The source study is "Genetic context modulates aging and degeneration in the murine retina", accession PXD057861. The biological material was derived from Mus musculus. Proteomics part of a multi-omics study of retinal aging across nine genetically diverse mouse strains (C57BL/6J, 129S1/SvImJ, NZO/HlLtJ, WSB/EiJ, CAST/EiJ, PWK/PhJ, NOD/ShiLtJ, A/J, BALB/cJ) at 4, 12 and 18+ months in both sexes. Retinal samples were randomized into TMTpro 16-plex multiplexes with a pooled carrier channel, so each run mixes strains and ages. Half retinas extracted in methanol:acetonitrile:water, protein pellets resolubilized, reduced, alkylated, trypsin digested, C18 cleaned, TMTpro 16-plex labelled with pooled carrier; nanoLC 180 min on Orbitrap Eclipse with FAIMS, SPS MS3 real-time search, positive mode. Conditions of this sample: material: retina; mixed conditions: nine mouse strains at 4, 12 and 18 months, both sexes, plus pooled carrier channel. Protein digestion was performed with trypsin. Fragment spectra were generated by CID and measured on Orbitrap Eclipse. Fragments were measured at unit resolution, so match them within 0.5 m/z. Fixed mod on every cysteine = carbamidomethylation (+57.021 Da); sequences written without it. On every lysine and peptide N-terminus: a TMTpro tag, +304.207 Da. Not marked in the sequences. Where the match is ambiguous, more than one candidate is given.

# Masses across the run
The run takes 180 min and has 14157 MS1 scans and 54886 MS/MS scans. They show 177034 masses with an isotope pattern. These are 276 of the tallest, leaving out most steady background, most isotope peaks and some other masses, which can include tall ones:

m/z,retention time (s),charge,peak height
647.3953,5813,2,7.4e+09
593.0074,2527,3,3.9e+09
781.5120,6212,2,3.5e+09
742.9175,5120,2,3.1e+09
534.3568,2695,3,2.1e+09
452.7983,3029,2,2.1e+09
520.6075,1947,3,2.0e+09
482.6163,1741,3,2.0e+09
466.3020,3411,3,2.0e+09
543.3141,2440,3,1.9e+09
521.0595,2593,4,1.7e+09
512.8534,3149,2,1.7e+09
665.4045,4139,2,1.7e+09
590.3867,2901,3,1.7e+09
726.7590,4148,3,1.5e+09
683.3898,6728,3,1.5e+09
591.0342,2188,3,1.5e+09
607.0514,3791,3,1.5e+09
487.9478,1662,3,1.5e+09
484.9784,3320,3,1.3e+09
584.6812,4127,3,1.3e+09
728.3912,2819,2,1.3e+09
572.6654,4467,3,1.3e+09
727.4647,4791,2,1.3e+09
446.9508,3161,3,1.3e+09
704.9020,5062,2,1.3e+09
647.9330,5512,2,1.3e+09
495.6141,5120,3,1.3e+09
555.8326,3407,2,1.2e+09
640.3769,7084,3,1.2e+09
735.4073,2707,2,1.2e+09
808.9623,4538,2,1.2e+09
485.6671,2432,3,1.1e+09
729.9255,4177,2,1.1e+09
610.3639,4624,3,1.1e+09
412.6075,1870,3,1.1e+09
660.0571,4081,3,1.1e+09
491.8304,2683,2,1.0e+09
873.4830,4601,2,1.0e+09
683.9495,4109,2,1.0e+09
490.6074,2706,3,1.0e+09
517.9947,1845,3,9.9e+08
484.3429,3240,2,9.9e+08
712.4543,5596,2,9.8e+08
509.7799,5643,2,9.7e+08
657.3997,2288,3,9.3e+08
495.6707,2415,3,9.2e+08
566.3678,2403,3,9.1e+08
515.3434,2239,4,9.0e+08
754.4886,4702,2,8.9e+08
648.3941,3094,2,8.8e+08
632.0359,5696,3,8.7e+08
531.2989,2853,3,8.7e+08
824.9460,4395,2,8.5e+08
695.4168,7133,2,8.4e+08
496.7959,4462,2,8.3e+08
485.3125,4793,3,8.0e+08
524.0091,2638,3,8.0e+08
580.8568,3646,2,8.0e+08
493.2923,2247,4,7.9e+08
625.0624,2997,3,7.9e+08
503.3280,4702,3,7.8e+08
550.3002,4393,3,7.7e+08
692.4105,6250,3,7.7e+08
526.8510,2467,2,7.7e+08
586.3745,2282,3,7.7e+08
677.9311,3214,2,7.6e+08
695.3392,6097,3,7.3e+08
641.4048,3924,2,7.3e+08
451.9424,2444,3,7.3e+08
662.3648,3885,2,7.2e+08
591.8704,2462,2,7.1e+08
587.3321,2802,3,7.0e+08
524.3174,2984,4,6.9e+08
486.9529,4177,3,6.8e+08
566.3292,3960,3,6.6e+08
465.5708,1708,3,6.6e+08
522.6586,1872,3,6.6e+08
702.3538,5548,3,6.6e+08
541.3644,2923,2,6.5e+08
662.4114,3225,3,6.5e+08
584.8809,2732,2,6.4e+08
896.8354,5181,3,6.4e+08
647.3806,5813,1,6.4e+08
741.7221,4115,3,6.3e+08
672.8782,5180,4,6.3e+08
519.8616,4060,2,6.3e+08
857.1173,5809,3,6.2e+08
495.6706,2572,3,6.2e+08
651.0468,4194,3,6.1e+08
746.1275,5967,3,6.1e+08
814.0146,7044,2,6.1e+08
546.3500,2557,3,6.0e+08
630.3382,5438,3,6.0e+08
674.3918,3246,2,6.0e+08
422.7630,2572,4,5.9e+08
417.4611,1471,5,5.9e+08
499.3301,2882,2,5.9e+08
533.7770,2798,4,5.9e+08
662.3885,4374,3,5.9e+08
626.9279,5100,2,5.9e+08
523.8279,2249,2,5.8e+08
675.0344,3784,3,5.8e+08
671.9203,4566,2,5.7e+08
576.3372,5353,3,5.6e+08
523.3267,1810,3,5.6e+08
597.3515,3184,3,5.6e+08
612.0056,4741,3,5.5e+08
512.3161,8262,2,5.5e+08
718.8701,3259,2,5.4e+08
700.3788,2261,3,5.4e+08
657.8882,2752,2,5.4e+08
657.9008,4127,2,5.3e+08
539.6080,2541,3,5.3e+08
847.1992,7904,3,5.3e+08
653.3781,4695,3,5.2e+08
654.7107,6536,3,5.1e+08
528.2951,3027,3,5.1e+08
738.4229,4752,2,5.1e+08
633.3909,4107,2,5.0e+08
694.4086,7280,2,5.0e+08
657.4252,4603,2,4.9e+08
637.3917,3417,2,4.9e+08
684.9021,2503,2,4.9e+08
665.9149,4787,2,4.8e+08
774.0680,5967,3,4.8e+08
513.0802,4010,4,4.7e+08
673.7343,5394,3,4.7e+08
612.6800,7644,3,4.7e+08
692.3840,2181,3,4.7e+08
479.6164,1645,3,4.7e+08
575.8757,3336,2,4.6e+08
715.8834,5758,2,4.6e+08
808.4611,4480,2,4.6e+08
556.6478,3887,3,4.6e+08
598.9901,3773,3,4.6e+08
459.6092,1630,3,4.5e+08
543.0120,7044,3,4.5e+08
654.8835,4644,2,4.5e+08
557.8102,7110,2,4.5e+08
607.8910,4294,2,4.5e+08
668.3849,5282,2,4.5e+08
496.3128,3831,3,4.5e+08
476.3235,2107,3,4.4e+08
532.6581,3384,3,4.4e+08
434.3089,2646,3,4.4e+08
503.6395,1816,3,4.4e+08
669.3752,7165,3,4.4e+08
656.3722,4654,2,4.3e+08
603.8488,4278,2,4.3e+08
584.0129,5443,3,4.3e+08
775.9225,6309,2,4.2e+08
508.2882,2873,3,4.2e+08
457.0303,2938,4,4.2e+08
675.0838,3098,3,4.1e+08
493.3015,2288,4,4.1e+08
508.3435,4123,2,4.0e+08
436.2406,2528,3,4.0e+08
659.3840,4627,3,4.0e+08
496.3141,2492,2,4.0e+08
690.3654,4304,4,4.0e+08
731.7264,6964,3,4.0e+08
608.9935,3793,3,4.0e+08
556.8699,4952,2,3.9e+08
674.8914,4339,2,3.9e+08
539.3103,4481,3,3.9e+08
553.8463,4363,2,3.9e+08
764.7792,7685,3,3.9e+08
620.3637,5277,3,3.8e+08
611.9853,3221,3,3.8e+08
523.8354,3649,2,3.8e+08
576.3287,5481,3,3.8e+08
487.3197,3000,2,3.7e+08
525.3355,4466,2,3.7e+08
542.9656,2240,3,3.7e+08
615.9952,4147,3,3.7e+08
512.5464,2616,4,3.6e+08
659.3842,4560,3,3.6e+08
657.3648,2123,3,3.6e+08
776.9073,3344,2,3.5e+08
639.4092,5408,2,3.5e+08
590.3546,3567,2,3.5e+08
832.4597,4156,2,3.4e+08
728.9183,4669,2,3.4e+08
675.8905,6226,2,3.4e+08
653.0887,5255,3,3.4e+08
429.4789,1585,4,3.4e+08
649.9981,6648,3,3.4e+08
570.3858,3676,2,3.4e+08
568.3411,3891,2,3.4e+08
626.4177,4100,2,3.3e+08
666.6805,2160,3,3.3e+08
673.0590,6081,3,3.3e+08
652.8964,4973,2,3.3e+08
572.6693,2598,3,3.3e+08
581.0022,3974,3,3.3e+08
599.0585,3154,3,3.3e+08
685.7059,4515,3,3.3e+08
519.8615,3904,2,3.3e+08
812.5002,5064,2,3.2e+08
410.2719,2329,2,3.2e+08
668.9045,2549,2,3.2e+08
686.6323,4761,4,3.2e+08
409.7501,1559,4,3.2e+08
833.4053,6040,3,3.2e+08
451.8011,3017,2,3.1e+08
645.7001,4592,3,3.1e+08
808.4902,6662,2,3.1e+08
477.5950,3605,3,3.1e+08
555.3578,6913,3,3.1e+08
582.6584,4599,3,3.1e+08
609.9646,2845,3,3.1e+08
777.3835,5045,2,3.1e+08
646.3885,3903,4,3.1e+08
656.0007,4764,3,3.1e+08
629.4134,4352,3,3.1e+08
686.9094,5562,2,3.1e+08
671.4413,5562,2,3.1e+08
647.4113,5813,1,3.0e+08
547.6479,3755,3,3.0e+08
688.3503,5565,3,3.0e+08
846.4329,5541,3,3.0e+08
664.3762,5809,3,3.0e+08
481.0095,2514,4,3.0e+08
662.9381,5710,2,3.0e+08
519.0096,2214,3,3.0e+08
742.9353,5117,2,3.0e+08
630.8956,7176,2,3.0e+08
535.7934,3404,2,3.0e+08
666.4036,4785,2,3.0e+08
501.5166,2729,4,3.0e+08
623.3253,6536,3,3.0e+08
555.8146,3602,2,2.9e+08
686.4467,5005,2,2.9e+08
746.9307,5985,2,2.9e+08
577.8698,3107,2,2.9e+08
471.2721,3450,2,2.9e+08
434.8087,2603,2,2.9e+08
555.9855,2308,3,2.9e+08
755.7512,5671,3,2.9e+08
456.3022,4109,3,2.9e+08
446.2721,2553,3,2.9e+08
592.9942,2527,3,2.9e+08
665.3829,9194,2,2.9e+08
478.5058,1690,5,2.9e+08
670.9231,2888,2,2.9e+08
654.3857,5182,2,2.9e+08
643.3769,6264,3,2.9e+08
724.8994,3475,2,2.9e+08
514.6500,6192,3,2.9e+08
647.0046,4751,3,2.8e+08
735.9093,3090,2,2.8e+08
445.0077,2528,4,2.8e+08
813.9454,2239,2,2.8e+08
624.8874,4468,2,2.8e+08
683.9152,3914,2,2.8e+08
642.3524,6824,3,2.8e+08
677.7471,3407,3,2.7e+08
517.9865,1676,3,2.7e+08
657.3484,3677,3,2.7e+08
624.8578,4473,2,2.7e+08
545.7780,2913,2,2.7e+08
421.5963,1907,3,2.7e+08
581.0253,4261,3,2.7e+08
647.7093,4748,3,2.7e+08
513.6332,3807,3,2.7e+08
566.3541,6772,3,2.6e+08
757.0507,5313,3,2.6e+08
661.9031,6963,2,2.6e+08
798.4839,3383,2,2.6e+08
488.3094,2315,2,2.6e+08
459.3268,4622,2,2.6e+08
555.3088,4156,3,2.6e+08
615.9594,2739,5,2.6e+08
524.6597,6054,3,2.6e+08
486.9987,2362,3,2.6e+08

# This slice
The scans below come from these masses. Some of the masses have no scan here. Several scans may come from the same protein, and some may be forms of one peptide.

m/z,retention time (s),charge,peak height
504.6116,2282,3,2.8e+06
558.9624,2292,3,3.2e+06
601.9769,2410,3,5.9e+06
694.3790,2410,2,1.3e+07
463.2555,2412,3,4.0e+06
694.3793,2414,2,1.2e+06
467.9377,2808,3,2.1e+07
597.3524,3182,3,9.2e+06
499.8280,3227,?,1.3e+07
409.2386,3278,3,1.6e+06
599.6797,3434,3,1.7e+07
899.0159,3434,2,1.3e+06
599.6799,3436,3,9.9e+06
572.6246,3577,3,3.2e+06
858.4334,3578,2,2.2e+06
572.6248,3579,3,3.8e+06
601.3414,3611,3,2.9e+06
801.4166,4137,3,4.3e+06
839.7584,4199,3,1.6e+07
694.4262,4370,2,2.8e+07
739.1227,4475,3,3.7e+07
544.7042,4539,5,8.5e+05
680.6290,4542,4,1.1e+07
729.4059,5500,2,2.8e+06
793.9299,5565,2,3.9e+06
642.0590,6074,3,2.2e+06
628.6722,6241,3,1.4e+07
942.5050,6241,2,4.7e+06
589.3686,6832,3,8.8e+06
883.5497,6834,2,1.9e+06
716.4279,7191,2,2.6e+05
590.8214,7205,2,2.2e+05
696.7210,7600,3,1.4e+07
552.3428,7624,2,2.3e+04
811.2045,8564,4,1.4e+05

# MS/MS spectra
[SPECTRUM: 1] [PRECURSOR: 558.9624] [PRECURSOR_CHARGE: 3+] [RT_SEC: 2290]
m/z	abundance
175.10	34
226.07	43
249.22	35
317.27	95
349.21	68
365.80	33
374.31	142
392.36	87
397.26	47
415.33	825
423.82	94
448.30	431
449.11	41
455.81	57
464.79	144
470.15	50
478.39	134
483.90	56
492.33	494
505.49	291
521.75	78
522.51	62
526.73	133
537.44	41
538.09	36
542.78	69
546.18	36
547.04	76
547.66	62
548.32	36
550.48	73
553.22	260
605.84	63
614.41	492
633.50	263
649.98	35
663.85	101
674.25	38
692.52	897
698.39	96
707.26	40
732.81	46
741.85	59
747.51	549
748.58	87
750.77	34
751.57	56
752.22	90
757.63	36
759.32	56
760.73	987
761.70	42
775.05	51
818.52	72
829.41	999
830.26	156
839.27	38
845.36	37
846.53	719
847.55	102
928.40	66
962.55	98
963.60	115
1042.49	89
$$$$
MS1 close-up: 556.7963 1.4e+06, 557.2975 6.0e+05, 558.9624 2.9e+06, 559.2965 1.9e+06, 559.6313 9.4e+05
Assignment: SLQNVHEDVSSR (prob. 99%)
From: Arsenite methyltransferase (As3mt, Q91WU5)
Explained peaks:
m/z 829.41: y7
m/z 692.52: y6
m/z 415.33: y7++
m/z 846.53: b5
m/z 747.51: b4
m/z 492.33: b6++
m/z 614.41: b8++
m/z 448.30: y4
m/z 505.49: b2
m/z 633.50: b3
m/z 553.22: p-H2O+++
m/z 830.26: y7 iso1
m/z 464.79: y8++
m/z 374.31: b4++
m/z 847.55: b5 iso1
m/z 663.85: b9++
m/z 698.39: b10-H2O++
m/z 317.27: b3++
m/z 423.82: b5++
m/z 1042.49: y9
m/z 392.36: b1
m/z 748.58: b4 iso1
m/z 521.75: y9++
m/z 349.21: y3
m/z 449.11: y4 iso1

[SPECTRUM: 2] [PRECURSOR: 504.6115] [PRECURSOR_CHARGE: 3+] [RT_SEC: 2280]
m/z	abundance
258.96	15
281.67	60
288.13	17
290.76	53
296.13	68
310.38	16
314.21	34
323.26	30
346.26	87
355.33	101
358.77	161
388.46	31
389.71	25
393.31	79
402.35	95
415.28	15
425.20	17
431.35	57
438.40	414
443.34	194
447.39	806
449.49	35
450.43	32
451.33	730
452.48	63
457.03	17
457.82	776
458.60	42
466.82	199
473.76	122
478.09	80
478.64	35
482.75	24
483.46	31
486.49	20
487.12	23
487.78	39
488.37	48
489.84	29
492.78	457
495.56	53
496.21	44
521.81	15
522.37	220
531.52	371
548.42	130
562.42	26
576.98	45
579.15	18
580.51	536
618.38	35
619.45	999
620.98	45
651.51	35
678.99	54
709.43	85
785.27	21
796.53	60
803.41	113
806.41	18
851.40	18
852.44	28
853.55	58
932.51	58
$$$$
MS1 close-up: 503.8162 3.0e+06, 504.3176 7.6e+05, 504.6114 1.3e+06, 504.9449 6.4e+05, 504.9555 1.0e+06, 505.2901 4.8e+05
Assignment: AGDAPSEEK (prob. 99%)
From: Neuromodulin (Gap43, P06837)
Explained peaks:
m/z 619.45: b4
m/z 447.39: y5++
m/z 457.82: b7-H2O++
m/z 451.33: y1
m/z 580.51: y2
m/z 438.40: y5-H2O++
m/z 531.52: b8++
m/z 522.37: b8-H2O++
m/z 466.82: b7++
m/z 358.77: b5++
m/z 548.42: b3
m/z 473.76: y6-H2O++
m/z 803.41: b6
m/z 355.33: y3++
m/z 402.35: b6++
m/z 709.43: y3
m/z 393.31: b6-H2O++
m/z 452.48: y1 iso1
m/z 796.53: y4
m/z 932.51: b7
m/z 290.76: y2++
m/z 562.42: y2-H2O
m/z 482.75: y6++

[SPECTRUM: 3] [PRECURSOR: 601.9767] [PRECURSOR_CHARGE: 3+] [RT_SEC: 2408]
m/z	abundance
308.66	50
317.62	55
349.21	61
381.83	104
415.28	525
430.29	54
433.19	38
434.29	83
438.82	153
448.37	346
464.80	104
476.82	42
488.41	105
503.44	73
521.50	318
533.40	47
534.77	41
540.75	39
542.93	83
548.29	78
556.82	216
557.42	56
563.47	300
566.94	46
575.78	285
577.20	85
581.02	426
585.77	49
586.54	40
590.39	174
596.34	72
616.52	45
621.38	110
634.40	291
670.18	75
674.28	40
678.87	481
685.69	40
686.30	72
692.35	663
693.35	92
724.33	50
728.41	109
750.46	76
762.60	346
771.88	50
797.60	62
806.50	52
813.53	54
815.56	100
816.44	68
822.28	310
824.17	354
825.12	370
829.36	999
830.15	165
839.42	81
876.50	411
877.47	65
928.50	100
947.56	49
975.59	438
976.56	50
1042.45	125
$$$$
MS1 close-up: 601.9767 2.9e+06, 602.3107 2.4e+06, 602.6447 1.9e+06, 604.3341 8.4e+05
Relative to scan 1, the neutral mass is about 129.04 Da heavier. Shared peaks include scan 1's y3, y4, y6, y7, y7++, y8++ and y9. Moved by the same mass, divided by the ion's charge: scan 1's b2 to 634.40 (b3 here), b3 to 762.60 (b4 here), b3++ to 381.83 (b4++ here), b4 to 876.50 (b5 here), b4++ to 438.82 (b5++ here).
Assignment: ESLQNVHEDVSSR (prob. 99%)
From: Arsenite methyltransferase (As3mt, Q91WU5)
Explained peaks:
m/z 829.36: y7
m/z 692.35: y6
m/z 415.28: y7++
m/z 678.87: b9++
m/z 975.59: b6
m/z 876.50: b5
m/z 448.37: y4
m/z 762.60: b4
m/z 521.50: b2 or y9++
m/z 563.47: y5
m/z 634.40: b3
m/z 556.82: b7++
m/z 438.82: b5++
m/z 1042.45: y9
m/z 621.38: b8++
m/z 728.41: b10++
m/z 488.41: b6++
m/z 464.80: y8++
m/z 381.83: b4++
m/z 815.56: b12++
m/z 928.50: y8
m/z 693.35: y6 iso1
m/z 434.29: b1
m/z 877.47: b5 iso1
m/z 349.21: y3
m/z 430.29: y4-H2O
m/z 976.56: b6 iso1
m/z 771.88: b11++
m/z 585.77: y10++

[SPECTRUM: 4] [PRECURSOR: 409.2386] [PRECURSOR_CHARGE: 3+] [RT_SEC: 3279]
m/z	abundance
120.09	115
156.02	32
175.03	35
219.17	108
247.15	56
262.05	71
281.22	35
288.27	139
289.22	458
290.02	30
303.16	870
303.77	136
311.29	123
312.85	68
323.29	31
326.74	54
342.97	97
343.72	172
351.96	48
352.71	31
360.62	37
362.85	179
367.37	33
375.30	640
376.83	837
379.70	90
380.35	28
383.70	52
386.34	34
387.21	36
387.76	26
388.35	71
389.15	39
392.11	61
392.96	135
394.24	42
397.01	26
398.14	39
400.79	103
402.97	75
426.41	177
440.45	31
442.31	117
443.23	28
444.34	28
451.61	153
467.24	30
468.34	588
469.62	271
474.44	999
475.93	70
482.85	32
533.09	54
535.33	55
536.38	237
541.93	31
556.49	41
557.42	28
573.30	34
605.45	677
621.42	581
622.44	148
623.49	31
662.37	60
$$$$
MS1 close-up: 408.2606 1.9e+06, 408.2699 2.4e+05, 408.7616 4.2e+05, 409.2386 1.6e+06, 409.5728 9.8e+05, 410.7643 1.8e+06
Assignment: YHFVISR (prob. 99%)
From: Disks large homolog 2 (Dlg2, Q91XM9)
Explained peaks:
m/z 474.44: y4
m/z 303.16: b2++
m/z 376.83: b3++
m/z 605.45: b2
m/z 375.30: y3
m/z 468.34: b1
m/z 621.42: y5
m/z 426.41: b4++
m/z 622.44: y5 iso1
m/z 311.29: y5++
m/z 120.09: immonium F
m/z 379.70: y6++
m/z 482.85: b5++

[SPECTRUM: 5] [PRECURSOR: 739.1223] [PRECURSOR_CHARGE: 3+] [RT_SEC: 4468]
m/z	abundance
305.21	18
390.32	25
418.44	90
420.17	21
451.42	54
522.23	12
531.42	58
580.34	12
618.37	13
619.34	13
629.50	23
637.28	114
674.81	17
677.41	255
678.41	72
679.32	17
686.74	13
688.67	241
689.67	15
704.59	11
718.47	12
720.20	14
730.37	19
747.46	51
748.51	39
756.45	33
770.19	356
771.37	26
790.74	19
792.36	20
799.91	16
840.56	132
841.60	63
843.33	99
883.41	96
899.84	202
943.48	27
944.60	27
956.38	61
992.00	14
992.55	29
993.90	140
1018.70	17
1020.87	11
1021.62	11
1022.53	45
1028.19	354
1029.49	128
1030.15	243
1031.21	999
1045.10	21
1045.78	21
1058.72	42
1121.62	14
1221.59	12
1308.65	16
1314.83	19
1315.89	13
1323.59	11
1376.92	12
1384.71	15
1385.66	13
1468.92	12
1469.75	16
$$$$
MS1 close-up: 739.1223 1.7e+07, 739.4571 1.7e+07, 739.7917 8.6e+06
Assignment: IISEPVKYPEK (prob. 99%)
From: Rhodopsin kinase GRK1 (Grk1, Q9WVL4)
Explained peaks:
m/z 770.19: b8++
m/z 677.41: y3
m/z 688.67: b7++
m/z 899.84: y10++
m/z 840.56: y4
m/z 637.28: y5++
m/z 843.33: y9++
m/z 883.41: b10++
m/z 418.44: b1
m/z 678.41: y3 iso1
m/z 841.60: y4 iso1
m/z 531.42: b2
m/z 451.42: y1
m/z 747.46: b4
m/z 943.48: b6
m/z 390.32: a1

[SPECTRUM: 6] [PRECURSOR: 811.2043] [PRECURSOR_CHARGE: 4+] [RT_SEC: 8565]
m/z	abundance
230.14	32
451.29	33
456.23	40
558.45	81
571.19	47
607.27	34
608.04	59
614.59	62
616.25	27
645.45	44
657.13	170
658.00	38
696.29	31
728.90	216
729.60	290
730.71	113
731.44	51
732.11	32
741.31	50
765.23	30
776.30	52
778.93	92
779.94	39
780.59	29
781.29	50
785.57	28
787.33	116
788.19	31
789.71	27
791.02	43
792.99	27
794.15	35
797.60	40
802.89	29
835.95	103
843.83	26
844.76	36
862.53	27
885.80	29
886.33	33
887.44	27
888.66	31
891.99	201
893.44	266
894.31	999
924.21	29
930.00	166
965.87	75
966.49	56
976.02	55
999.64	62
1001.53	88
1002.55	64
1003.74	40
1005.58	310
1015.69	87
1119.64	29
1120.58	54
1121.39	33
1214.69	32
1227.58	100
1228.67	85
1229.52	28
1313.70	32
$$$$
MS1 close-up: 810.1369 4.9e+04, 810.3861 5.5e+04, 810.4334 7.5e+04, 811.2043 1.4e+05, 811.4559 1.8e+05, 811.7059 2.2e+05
Assignment: NLISPDLGVVFLNVPENLKDPEPN (prob. 90%)
From: Microtubule-associated protein 1B (Map1b, P14873)
Explained peaks:
m/z 893.44: b14++
m/z 728.90: y10++
m/z 891.99: y13++
m/z 657.13: b10++
m/z 787.33: b12++
m/z 571.19: y5
m/z 645.45: b3
m/z 456.23: y4
m/z 230.14: y2

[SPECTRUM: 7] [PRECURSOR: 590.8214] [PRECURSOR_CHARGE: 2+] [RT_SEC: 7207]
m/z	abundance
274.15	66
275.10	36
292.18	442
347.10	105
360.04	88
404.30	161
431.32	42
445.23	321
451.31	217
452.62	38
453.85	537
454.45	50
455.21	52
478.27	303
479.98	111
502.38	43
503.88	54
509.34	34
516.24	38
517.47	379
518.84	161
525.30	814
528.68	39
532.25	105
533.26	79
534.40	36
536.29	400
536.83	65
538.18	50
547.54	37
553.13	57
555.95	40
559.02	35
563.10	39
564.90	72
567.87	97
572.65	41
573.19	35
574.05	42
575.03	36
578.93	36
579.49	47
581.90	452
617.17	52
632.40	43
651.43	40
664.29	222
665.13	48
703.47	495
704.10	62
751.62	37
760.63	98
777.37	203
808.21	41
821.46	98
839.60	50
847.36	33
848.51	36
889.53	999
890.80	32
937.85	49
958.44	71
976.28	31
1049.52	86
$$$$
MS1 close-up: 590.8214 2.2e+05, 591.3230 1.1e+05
Assignment: VLWGECL (prob. 99%)
From: Arsenite methyltransferase (As3mt, Q91WU5)
Explained peaks:
m/z 889.53: b5
m/z 703.47: b3
m/z 581.90: p-H2O++
m/z 292.18: y2
m/z 517.47: b2
m/z 478.27: y4
m/z 664.29: y5
m/z 777.37: y6
m/z 404.30: b1
m/z 760.63: b4
m/z 1049.52: b6
m/z 274.15: y2-H2O
m/z 665.13: y5 iso1

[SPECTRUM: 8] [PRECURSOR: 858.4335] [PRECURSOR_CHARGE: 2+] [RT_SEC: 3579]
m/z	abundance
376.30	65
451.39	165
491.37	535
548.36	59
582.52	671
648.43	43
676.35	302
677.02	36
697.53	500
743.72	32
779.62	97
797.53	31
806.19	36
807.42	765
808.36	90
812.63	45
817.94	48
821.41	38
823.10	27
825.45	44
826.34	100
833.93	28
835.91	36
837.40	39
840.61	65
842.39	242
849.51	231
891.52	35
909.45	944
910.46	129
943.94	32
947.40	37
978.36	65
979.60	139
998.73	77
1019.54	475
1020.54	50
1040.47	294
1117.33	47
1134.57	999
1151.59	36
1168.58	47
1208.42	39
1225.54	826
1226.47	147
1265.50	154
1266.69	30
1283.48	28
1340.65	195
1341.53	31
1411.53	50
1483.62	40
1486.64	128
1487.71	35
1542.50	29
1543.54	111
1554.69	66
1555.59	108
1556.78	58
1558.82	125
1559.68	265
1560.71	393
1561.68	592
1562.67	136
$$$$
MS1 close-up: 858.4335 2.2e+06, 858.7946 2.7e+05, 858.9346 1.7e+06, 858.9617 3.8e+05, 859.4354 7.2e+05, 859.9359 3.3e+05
Assignment: ADGQMPDDMK (prob. 99%)
From: Rhodopsin kinase GRK1 (Grk1, Q9WVL4)
Explained peaks:
m/z 1134.57: b8
m/z 909.45: y5
m/z 1225.54: y8
m/z 807.42: b5
m/z 582.52: y2
m/z 491.37: b2
m/z 697.53: y3
m/z 1019.54: b7
m/z 676.35: b4
m/z 1040.47: y6
m/z 849.51: p-H2O++
m/z 1340.65: y9
m/z 451.39: y1
m/z 1265.50: b9
m/z 1226.47: y8 iso1
m/z 910.46: y5 iso1
m/z 808.36: b5 iso1
m/z 376.30: b1
m/z 548.36: b3
m/z 1020.54: b7 iso1
m/z 1168.58: y7
m/z 812.63: y4
m/z 648.43: a4
m/z 1151.59: y7-NH3
m/z 891.52: y5-H2O
m/z 1341.53: y9 iso1
m/z 1266.69: b9 iso1

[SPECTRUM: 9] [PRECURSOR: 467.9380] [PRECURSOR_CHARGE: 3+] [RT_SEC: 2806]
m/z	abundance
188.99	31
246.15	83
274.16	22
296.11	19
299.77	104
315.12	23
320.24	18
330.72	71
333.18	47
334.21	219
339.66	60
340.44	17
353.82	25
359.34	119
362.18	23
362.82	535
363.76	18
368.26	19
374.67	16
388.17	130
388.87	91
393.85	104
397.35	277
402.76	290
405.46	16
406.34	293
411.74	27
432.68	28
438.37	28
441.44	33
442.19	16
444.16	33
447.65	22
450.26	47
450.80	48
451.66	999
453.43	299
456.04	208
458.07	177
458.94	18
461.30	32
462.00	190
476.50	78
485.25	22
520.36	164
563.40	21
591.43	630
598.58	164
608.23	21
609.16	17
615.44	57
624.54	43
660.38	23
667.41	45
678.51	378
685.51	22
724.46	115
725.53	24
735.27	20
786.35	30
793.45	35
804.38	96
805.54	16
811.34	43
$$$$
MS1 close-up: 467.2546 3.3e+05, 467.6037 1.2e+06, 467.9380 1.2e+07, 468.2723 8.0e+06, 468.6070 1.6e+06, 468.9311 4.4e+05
Assignment: not identified

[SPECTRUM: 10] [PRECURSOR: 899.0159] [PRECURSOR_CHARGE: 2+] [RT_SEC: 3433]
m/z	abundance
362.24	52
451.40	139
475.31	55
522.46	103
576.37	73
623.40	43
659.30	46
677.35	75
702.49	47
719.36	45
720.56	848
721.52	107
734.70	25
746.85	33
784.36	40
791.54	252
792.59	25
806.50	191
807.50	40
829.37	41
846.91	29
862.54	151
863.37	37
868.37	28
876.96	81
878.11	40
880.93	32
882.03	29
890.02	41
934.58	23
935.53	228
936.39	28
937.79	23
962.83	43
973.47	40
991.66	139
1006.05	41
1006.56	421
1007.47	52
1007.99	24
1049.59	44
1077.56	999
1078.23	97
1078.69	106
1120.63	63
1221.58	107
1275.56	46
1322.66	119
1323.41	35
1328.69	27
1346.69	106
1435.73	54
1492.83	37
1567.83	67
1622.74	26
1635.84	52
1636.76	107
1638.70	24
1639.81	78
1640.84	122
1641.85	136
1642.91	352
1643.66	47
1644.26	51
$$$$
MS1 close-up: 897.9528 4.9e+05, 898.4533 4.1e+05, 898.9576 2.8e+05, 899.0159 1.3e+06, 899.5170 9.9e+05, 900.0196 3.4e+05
Assignment: GITTEEAAPTAK (prob. 99%)
From: Rhodopsin kinase GRK1 (Grk1, Q9WVL4)
Explained peaks:
m/z 1077.56: b8
m/z 720.56: y4
m/z 1006.56: b7
m/z 791.54: y5
m/z 935.53: b6
m/z 806.50: b5
m/z 862.54: y6
m/z 451.40: y1
m/z 991.66: y7
m/z 1322.66: y10
m/z 721.52: y4 iso1
m/z 1221.58: y9
m/z 1346.69: b11
m/z 522.46: y2
m/z 677.35: b4
m/z 576.37: b3
m/z 1120.63: y8
m/z 475.31: b2
m/z 1435.73: y11
m/z 1007.47: b7 iso1
m/z 362.24: b1
m/z 702.49: y4-H2O
m/z 1275.56: b10
m/z 1049.59: a8
m/z 623.40: y3
m/z 890.02: p-H2O++
m/z 807.50: b5 iso1
m/z 863.37: y6 iso1
m/z 936.39: b6 iso1
m/z 1328.69: b11-H2O
m/z 792.59: y5 iso1

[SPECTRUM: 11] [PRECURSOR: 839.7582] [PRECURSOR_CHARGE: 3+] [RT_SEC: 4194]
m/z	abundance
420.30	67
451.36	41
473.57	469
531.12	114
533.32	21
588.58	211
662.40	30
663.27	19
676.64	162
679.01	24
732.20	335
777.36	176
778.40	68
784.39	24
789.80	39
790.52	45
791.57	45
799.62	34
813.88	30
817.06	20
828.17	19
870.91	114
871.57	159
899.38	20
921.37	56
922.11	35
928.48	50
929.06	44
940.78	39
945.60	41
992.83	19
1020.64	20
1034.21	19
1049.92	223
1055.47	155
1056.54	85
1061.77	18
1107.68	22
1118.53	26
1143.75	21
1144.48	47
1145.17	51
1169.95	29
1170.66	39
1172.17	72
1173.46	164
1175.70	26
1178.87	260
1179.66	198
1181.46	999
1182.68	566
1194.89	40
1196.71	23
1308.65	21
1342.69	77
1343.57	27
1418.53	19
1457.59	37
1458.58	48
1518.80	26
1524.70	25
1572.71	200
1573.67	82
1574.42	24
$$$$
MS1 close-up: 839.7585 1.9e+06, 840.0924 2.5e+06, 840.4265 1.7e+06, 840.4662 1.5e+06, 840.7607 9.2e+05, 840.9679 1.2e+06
Assignment: DIEDYDTADDDLRPQK (prob. 99%)
From: Rhodopsin kinase GRK1 (Grk1, Q9WVL4)
Explained peaks:
m/z 473.57: y5++
m/z 732.20: y10++
m/z 1049.92: y15++
m/z 588.58: y7++
m/z 1572.71: b11
m/z 777.36: b4
m/z 676.64: y3
m/z 1055.47: b6
m/z 531.12: y6++
m/z 870.91: y12++
m/z 1056.54: b6 iso1
m/z 1573.67: b11 iso1
m/z 1342.69: b9
m/z 778.40: b4 iso1
m/z 420.30: b1
m/z 945.60: y5
m/z 451.36: y1
m/z 789.80: y11++
m/z 1457.59: b10
m/z 662.40: b3
m/z 1343.57: b9 iso1
m/z 1175.70: y7
m/z 533.32: b2

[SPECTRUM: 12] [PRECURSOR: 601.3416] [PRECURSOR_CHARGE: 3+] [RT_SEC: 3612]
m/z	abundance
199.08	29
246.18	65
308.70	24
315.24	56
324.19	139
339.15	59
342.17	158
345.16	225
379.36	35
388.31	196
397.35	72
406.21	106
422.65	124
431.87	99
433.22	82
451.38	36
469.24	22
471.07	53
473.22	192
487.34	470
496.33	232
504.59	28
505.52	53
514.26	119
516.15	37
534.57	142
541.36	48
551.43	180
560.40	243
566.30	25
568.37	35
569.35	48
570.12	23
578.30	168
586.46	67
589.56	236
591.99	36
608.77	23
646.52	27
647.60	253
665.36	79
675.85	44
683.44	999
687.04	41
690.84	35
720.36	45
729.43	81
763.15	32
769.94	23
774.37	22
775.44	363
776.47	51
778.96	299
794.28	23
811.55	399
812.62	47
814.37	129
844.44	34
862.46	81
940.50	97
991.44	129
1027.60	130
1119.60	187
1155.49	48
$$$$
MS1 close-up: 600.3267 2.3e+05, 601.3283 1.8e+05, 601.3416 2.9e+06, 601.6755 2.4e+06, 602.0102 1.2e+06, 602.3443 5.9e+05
Assignment: QTLQSEQPLQVAR (prob. 99%)
From: 26S proteasome regulatory subunit 7 (Psmc2, P46471)
Explained peaks:
m/z 683.44: y6
m/z 487.34: b6-H2O++
m/z 811.55: y7
m/z 775.44: b4
m/z 778.96: b11++
m/z 647.60: b3
m/z 560.40: b7++
m/z 496.33: b6++
m/z 345.16: y3
m/z 388.31: b4++
m/z 473.22: y4
m/z 1119.60: b7
m/z 551.43: b7-H2O++
m/z 578.30: y10++
m/z 342.17: y6++
m/z 534.57: b2
m/z 324.19: b3++
m/z 1027.60: y9
m/z 814.37: b12++
m/z 991.44: b6
m/z 514.26: y9++
m/z 406.21: y7++
m/z 431.87: b5++
m/z 940.50: y8
m/z 433.22: b1
m/z 862.46: b5
m/z 729.43: b10++
m/z 586.46: y5
m/z 246.18: y2
m/z 471.07: y8++
m/z 776.47: b4 iso1
m/z 1155.49: y10
m/z 812.62: y7 iso1
m/z 568.37: y5-H2O
m/z 844.44: b5-H2O
m/z 769.94: b11-H2O++

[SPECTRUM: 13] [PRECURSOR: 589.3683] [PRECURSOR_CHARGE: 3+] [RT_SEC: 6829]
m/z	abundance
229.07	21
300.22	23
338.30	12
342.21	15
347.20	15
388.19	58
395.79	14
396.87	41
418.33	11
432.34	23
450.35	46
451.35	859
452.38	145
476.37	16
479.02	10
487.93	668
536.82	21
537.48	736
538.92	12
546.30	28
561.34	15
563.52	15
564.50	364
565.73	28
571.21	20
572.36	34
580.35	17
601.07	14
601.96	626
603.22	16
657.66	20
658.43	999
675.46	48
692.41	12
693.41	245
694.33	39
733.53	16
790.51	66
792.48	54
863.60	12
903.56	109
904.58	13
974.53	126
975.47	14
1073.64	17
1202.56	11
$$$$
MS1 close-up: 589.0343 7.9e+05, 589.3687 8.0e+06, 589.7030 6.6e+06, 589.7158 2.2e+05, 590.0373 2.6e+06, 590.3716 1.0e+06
Assignment: ISDLGLAVELK (prob. 99%)
From: Rhodopsin kinase GRK1 (Grk1, Q9WVL4)
Explained peaks:
m/z 658.43: b10++
m/z 451.35: y1
m/z 537.48: b8++
m/z 487.93: b7++
m/z 601.96: b9++
m/z 564.50: y2
m/z 693.41: y3
m/z 974.53: b7
m/z 903.56: b6
m/z 790.51: b5
m/z 792.48: y4
m/z 396.87: y4++
m/z 694.33: y3 iso1
m/z 432.34: y5++
m/z 1073.64: b8
m/z 975.47: b7 iso1
m/z 904.58: b6 iso1
m/z 863.60: y5
m/z 418.33: b1

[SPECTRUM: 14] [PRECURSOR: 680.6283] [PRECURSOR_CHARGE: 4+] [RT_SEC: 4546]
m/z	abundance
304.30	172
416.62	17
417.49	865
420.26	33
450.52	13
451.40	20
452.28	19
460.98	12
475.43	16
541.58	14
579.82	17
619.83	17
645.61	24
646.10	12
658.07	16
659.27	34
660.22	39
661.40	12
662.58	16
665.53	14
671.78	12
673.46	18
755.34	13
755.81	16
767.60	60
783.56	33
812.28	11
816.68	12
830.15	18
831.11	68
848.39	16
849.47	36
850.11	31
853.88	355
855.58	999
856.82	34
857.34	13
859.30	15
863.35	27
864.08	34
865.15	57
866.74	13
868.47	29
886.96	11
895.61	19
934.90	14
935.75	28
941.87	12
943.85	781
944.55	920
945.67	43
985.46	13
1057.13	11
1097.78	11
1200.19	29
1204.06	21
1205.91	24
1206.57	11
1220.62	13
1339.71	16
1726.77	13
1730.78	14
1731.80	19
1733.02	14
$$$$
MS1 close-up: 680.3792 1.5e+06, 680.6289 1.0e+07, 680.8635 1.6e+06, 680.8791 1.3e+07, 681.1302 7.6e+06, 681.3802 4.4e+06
Assignment: DFCEQLLEKDPEKR (prob. 99%)
From: Rhodopsin kinase GRK1 (Grk1, Q9WVL4)
Explained peaks:
m/z 417.49: y4++
m/z 943.85: b10++
m/z 304.30: y2++
m/z 767.60: y13+++
m/z 849.47: b13+++
m/z 420.26: b1
m/z 868.47: y9++

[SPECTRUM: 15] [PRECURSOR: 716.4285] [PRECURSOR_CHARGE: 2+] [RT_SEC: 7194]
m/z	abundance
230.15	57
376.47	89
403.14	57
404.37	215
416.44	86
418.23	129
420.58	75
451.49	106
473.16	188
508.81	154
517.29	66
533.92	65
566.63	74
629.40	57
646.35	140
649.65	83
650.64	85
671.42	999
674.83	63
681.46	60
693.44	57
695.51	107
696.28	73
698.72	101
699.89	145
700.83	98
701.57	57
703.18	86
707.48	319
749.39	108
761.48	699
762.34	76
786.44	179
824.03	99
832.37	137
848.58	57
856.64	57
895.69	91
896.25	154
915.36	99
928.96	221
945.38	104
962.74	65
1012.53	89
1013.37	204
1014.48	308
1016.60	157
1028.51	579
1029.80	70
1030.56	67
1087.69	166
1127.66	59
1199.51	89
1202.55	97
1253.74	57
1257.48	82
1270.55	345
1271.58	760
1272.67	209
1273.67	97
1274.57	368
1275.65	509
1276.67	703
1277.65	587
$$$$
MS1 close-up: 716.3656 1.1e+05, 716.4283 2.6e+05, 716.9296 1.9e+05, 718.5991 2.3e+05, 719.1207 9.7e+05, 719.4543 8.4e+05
Assignment: VLEDALAAIGR (prob. 99%)
From: Death domain-containing membrane protein NRADD (Nradd, Q8CJ26)
Explained peaks:
m/z 671.42: y7
m/z 761.48: b4
m/z 1028.51: y10
m/z 707.48: p-H2O++
m/z 404.37: b1
m/z 786.44: y8
m/z 1087.69: b8
m/z 1016.60: b7
m/z 646.35: b3
m/z 832.37: b5
m/z 945.38: b6
m/z 915.36: y9
m/z 376.47: a1
m/z 416.44: y4
m/z 762.34: b4 iso1
m/z 517.29: b2

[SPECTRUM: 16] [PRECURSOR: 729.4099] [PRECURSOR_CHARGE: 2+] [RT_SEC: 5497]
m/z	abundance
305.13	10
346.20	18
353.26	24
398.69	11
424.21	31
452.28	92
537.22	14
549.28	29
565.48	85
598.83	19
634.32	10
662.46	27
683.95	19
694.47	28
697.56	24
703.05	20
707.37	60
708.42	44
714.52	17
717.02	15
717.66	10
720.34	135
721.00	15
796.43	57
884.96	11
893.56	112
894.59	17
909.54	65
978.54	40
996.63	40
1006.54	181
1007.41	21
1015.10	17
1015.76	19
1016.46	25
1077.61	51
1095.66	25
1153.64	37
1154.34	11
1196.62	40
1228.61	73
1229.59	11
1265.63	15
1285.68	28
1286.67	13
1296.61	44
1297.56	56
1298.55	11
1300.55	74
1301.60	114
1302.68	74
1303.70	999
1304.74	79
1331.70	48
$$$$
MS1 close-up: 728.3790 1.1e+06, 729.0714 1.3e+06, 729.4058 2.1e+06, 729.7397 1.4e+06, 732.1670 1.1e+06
Assignment: FICALSVTSR (prob. 99%)
From: Hippocalcin-like protein 4 (Hpcal4, Q8BGZ1)
Explained peaks:
m/z 1006.54: y9
m/z 720.34: p-H2O++
m/z 893.56: y8
m/z 452.28: b1
m/z 565.48: b2
m/z 909.54: b5
m/z 707.37: b3-H2O
m/z 796.43: b4
m/z 1077.61: b7-H2O
m/z 996.63: b6
m/z 978.54: b6-H2O
m/z 1196.62: b8
m/z 424.21: a1
m/z 549.28: y5
m/z 662.46: y6
m/z 1095.66: b7
m/z 697.56: a3
m/z 1007.41: y9 iso1
m/z 894.59: y8 iso1

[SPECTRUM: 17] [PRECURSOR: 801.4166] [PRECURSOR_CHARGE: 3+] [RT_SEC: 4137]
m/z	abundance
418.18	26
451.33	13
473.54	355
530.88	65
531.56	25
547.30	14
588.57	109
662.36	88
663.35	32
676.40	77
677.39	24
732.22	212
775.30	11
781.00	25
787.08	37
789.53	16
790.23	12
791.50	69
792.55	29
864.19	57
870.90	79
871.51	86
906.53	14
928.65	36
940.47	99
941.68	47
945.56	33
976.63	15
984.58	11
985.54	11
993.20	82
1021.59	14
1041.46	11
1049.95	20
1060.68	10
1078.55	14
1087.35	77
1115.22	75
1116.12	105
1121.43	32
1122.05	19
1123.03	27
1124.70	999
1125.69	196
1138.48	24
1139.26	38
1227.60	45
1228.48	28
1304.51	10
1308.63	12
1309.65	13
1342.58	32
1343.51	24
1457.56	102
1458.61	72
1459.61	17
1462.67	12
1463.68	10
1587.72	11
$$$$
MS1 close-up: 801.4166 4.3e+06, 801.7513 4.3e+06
Relative to scan 11, the neutral mass is about 115.02 Da lighter. The peaks in common include that scan's y1, y3, y5, y5++, y6++, y7++, y10++ and y12++. Moved by the same mass: scan 11's b2 to 418.18 (b1 here), b3 to 547.30 (b2 here), b4 to 662.36 (b3 here), b6 to 940.47 (b5 here), b9 to 1227.60 (b8 here).
Assignment: IEDYDTADDDLRPQK (prob. 99%)
From: Rhodopsin kinase GRK1 (Grk1, Q9WVL4)
Explained peaks:
m/z 473.54: y5++
m/z 732.22: y10++
m/z 588.57: y7++
m/z 1457.56: b10
m/z 940.47: b5
m/z 662.36: b3
m/z 993.20: y14++
m/z 870.90: y12++
m/z 676.40: y3
m/z 1458.61: b10 iso1
m/z 530.88: y6++
m/z 864.19: b12++
m/z 1227.60: b8
m/z 945.56: y5
m/z 1342.58: b9
m/z 663.35: b3 iso1
m/z 1228.48: b8 iso1
m/z 418.18: b1
m/z 1343.51: b9 iso1
m/z 677.39: y3 iso1
m/z 547.30: b2
m/z 451.33: y1
m/z 1041.46: b6

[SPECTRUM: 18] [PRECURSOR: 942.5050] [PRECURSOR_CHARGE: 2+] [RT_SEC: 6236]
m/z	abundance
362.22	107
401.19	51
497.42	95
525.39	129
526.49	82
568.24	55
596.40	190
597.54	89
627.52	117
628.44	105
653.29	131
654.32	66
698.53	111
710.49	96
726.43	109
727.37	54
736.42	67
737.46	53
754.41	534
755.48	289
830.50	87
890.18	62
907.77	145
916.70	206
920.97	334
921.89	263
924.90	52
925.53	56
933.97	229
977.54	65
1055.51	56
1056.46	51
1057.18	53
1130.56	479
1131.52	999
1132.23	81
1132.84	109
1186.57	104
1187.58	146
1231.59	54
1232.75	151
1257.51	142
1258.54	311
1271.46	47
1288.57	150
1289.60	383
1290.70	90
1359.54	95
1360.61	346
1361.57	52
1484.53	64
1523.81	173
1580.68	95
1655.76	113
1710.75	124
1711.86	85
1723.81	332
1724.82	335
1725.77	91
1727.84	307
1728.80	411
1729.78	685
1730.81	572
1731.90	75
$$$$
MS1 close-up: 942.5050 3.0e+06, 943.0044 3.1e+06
Assignment: GYAGTPGFMAPELLR (prob. 99%)
From: Rhodopsin kinase GRK1 (Grk1, Q9WVL4)
Explained peaks:
m/z 754.41: b5
m/z 1130.56: y10
m/z 755.48: b5 iso1
m/z 596.40: b3
m/z 1288.57: y12
m/z 1257.51: b10
m/z 653.29: b4
m/z 525.39: b2
m/z 627.52: y5
m/z 698.53: y6
m/z 726.43: a5
m/z 362.22: b1
m/z 1186.57: b9
m/z 497.42: a2
m/z 1359.54: y13
m/z 597.54: b3 iso1
m/z 736.42: b5-H2O
m/z 654.32: b4 iso1
m/z 1055.51: b8
m/z 568.24: a3
m/z 1231.59: y11
m/z 401.19: y3
m/z 1271.46: y12-NH3

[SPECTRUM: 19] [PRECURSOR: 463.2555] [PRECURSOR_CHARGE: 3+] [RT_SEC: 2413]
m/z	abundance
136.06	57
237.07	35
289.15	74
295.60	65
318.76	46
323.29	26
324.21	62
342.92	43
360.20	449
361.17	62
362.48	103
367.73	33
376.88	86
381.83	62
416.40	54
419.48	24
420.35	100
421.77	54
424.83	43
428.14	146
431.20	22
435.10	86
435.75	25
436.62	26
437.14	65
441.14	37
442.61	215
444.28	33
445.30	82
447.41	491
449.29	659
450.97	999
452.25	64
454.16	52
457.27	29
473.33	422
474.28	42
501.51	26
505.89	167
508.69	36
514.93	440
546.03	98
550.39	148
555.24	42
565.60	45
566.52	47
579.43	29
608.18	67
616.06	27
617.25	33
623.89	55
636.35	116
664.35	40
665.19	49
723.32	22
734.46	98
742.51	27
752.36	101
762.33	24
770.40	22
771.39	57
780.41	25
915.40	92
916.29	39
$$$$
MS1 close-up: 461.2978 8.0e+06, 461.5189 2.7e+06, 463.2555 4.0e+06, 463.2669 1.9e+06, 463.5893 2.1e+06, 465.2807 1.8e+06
Assignment: TTTGSYIANR (prob. 99%)
From: Proteasome subunit beta type-6 (Psmb6, Q60692)
Explained peaks:
m/z 449.29: b6-H2O++
m/z 360.20: y3
m/z 514.93: b7++
m/z 473.33: y4
m/z 505.89: b7-H2O++
m/z 550.39: b8++
m/z 636.35: y5
m/z 362.48: y6++
m/z 752.36: b5
m/z 734.46: b5-H2O
m/z 915.40: b6
m/z 376.88: b5++
m/z 289.15: y2
m/z 361.17: y3 iso1
m/z 136.06: immonium Y
m/z 318.76: y5++
m/z 474.28: y4 iso1
m/z 916.29: b6 iso1
m/z 780.41: y7
m/z 762.33: y7-H2O
m/z 723.32: y6

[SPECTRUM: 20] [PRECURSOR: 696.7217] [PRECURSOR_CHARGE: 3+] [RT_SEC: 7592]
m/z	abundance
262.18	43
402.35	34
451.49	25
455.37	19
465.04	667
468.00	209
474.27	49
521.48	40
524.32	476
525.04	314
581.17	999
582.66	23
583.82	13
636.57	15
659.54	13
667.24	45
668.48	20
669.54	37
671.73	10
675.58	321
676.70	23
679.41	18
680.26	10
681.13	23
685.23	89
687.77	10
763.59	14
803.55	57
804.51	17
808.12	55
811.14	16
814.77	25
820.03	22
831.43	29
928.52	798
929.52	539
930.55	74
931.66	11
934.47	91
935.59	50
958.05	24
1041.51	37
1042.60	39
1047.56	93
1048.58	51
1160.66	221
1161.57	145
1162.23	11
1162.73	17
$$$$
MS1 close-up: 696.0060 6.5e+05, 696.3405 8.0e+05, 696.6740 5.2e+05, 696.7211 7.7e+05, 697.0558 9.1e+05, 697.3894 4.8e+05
Assignment: QLEAGMLIPPFIPDSR (prob. 99%)
From: Rhodopsin kinase GRK1 (Grk1, Q9WVL4)
Explained peaks:
m/z 581.17: b8++
m/z 928.52: y8
m/z 465.04: y8++
m/z 929.52: y8 iso1
m/z 524.32: b7++
m/z 675.58: b3
m/z 1160.66: b8
m/z 468.00: b6++
m/z 1161.57: b8 iso1
m/z 1047.56: b7
m/z 934.47: b6
m/z 803.55: b5
m/z 808.12: b12++
m/z 1048.58: b7 iso1
m/z 935.59: b6 iso1
m/z 474.27: y4
m/z 262.18: y2
m/z 521.48: y9++
m/z 1041.51: y9
m/z 831.43: y7
m/z 676.70: b3 iso1
m/z 804.51: b5 iso1

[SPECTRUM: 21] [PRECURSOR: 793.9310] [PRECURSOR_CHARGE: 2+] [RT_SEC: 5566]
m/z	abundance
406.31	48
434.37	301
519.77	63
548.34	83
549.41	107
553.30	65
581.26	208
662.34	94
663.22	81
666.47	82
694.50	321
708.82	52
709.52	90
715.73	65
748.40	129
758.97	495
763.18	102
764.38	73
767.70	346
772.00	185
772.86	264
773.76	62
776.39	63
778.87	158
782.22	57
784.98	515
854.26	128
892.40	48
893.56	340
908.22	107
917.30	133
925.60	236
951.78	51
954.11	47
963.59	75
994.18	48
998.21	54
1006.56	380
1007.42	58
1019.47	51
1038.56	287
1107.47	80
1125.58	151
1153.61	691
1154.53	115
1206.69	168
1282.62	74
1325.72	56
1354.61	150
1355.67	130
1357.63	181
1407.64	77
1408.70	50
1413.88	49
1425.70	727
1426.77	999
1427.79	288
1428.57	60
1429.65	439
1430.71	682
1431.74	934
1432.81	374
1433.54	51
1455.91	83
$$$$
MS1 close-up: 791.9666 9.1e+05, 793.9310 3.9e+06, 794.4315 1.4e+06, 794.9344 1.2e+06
Compared with scan 16, the neutral mass is about 129.04 Da heavier. The peaks in common include that scan's y5, y6, y8 and y9. Shifted by that mass: that scan's b1 to 581.26 (b2 here), b2 to 694.50 (b3 here), b4 to 925.60 (b5 here), b5 to 1038.56 (b6 here), b6 to 1125.58 (b7 here).
Assignment: EFICALSVTSR (prob. 99%)
From: Hippocalcin-like protein 4 (Hpcal4, Q8BGZ1)
Explained peaks:
m/z 1153.61: y10
m/z 784.98: p-H2O++
m/z 1006.56: y9
m/z 893.56: y8
m/z 694.50: b3
m/z 434.37: b1
m/z 1038.56: b6
m/z 925.60: b5
m/z 581.26: b2
m/z 1206.69: b8-H2O
m/z 1125.58: b7
m/z 854.26: b4
m/z 1154.53: y10 iso1
m/z 549.41: y5
m/z 662.34: y6
m/z 666.47: a3
m/z 1107.47: b7-H2O
m/z 553.30: a2
m/z 1007.42: y9 iso1
m/z 1325.72: b9
m/z 406.31: a1

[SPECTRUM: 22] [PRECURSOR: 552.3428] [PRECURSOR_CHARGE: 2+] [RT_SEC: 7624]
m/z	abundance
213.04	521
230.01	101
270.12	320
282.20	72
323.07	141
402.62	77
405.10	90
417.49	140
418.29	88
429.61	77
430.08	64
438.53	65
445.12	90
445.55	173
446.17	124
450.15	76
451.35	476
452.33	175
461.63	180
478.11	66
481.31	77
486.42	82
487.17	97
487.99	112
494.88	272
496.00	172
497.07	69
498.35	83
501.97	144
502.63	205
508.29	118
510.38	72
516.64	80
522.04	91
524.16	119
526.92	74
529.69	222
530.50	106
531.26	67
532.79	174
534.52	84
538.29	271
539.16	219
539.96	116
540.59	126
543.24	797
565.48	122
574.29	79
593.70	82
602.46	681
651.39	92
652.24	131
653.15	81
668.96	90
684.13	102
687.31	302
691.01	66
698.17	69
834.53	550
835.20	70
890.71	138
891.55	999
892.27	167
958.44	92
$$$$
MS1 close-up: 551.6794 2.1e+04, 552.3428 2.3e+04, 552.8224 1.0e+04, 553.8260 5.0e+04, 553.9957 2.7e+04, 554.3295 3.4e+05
Assignment: GVLLFGPP (prob. 95%)
From: 26S proteasome regulatory subunit 7 (Psmc2, P46471)
Explained peaks:
m/z 891.55: b6
m/z 543.24: p-H2O++
m/z 834.53: b5
m/z 213.04: y2
m/z 270.12: y3
m/z 687.31: b4
m/z 574.29: b3

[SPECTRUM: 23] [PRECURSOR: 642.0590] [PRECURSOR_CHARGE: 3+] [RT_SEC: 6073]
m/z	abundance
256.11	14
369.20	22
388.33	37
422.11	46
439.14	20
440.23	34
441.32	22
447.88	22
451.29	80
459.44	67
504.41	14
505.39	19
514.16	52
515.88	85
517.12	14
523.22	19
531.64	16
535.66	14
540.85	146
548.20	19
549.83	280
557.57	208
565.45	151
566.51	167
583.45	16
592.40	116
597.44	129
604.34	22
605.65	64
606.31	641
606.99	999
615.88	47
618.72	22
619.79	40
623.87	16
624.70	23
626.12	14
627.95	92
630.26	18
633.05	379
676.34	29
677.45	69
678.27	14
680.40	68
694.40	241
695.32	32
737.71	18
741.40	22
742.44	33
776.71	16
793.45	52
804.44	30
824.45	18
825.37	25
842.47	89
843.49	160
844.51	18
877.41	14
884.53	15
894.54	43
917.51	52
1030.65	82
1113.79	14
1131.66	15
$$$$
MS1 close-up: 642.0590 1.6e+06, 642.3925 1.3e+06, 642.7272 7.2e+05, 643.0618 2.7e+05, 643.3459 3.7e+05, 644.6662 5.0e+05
Assignment: LVTADIITVENK (prob. 90%)
From: Arsenite methyltransferase (As3mt, Q91WU5)
Explained peaks:
m/z 606.99: b9-H2O++
m/z 694.40: y3
m/z 557.57: b8-H2O++
m/z 566.51: b8++
m/z 565.45: y2
m/z 515.88: b7++
m/z 1030.65: b7
m/z 451.29: y1
m/z 677.45: y3-NH3
m/z 680.40: b10++
m/z 459.44: b6++
m/z 793.45: y4
m/z 917.51: b6
m/z 615.88: b9++
m/z 894.54: y5
m/z 695.32: y3 iso1
m/z 804.44: b5
m/z 676.34: y3-H2O
m/z 447.88: y5++
m/z 1131.66: b8
m/z 678.27: y3-NH3 iso1

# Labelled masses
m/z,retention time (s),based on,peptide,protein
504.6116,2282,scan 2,AGDAPSEEK,Gap43
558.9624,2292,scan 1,SLQNVHEDVSSR,As3mt
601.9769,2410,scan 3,ESLQNVHEDVSSR,As3mt
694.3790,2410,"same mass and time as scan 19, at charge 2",TTTGSYIANR,Psmb6
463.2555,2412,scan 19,TTTGSYIANR,Psmb6
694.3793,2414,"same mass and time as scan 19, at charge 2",TTTGSYIANR,Psmb6
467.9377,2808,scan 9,unknown,-
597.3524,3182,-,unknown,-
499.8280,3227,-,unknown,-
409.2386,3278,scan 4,YHFVISR,Dlg2
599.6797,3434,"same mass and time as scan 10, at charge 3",GITTEEAAPTAK,Grk1
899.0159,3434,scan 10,GITTEEAAPTAK,Grk1
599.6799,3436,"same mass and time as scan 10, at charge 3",GITTEEAAPTAK,Grk1
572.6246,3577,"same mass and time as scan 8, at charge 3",ADGQMPDDMK,Grk1
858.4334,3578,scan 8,ADGQMPDDMK,Grk1
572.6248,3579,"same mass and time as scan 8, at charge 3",ADGQMPDDMK,Grk1
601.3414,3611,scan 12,QTLQSEQPLQVAR,Psmc2
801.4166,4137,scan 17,IEDYDTADDDLRPQK,Grk1
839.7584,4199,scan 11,DIEDYDTADDDLRPQK,Grk1
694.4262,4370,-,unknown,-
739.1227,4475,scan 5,IISEPVKYPEK,Grk1
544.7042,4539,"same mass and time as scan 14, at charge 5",DFCEQLLEKDPEKR,Grk1
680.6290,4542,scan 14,DFCEQLLEKDPEKR,Grk1
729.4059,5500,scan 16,FICALSVTSR,Hpcal4
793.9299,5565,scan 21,EFICALSVTSR,Hpcal4
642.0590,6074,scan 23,LVTADIITVENK,As3mt
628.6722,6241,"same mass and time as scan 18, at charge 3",GYAGTPGFMAPELLR,Grk1
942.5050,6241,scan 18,GYAGTPGFMAPELLR,Grk1
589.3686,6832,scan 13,ISDLGLAVELK,Grk1
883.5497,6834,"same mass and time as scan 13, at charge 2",ISDLGLAVELK,Grk1
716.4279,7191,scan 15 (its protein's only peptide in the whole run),VLEDALAAIGR,Nradd (rests on one peptide)
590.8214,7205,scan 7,VLWGECL,As3mt
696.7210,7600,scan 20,QLEAGMLIPPFIPDSR,Grk1
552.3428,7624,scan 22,GVLLFGPP,Psmc2
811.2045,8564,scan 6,NLISPDLGVVFLNVPENLKDPEPN,Map1b

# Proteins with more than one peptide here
- Scans 1, 3, 7 and 23: 4 peptides of Arsenite methyltransferase (As3mt, Q91WU5). These scans cover residues 46-58, 202-208 and 231-242 of its 376 residues.
- Scans 5, 8, 10, 11, 13, 14, 17, 18 and 20: 9 peptides of Rhodopsin kinase GRK1 (Grk1, Q9WVL4). These scans cover residues 91-106, 333-343, 351-365, 408-418, 425-438, 462-477 and 536-557 of its 564 residues.
- Scans 12 and 22: 2 peptides of 26S proteasome regulatory subunit 7 (Psmc2, P46471). These scans cover residues 85-97 and 211-218 of its 433 residues.
- Scans 16 and 21: 2 peptides of Hippocalcin-like protein 4 (Hpcal4, Q8BGZ1). These scans cover residues 84-94 of its 191 residues.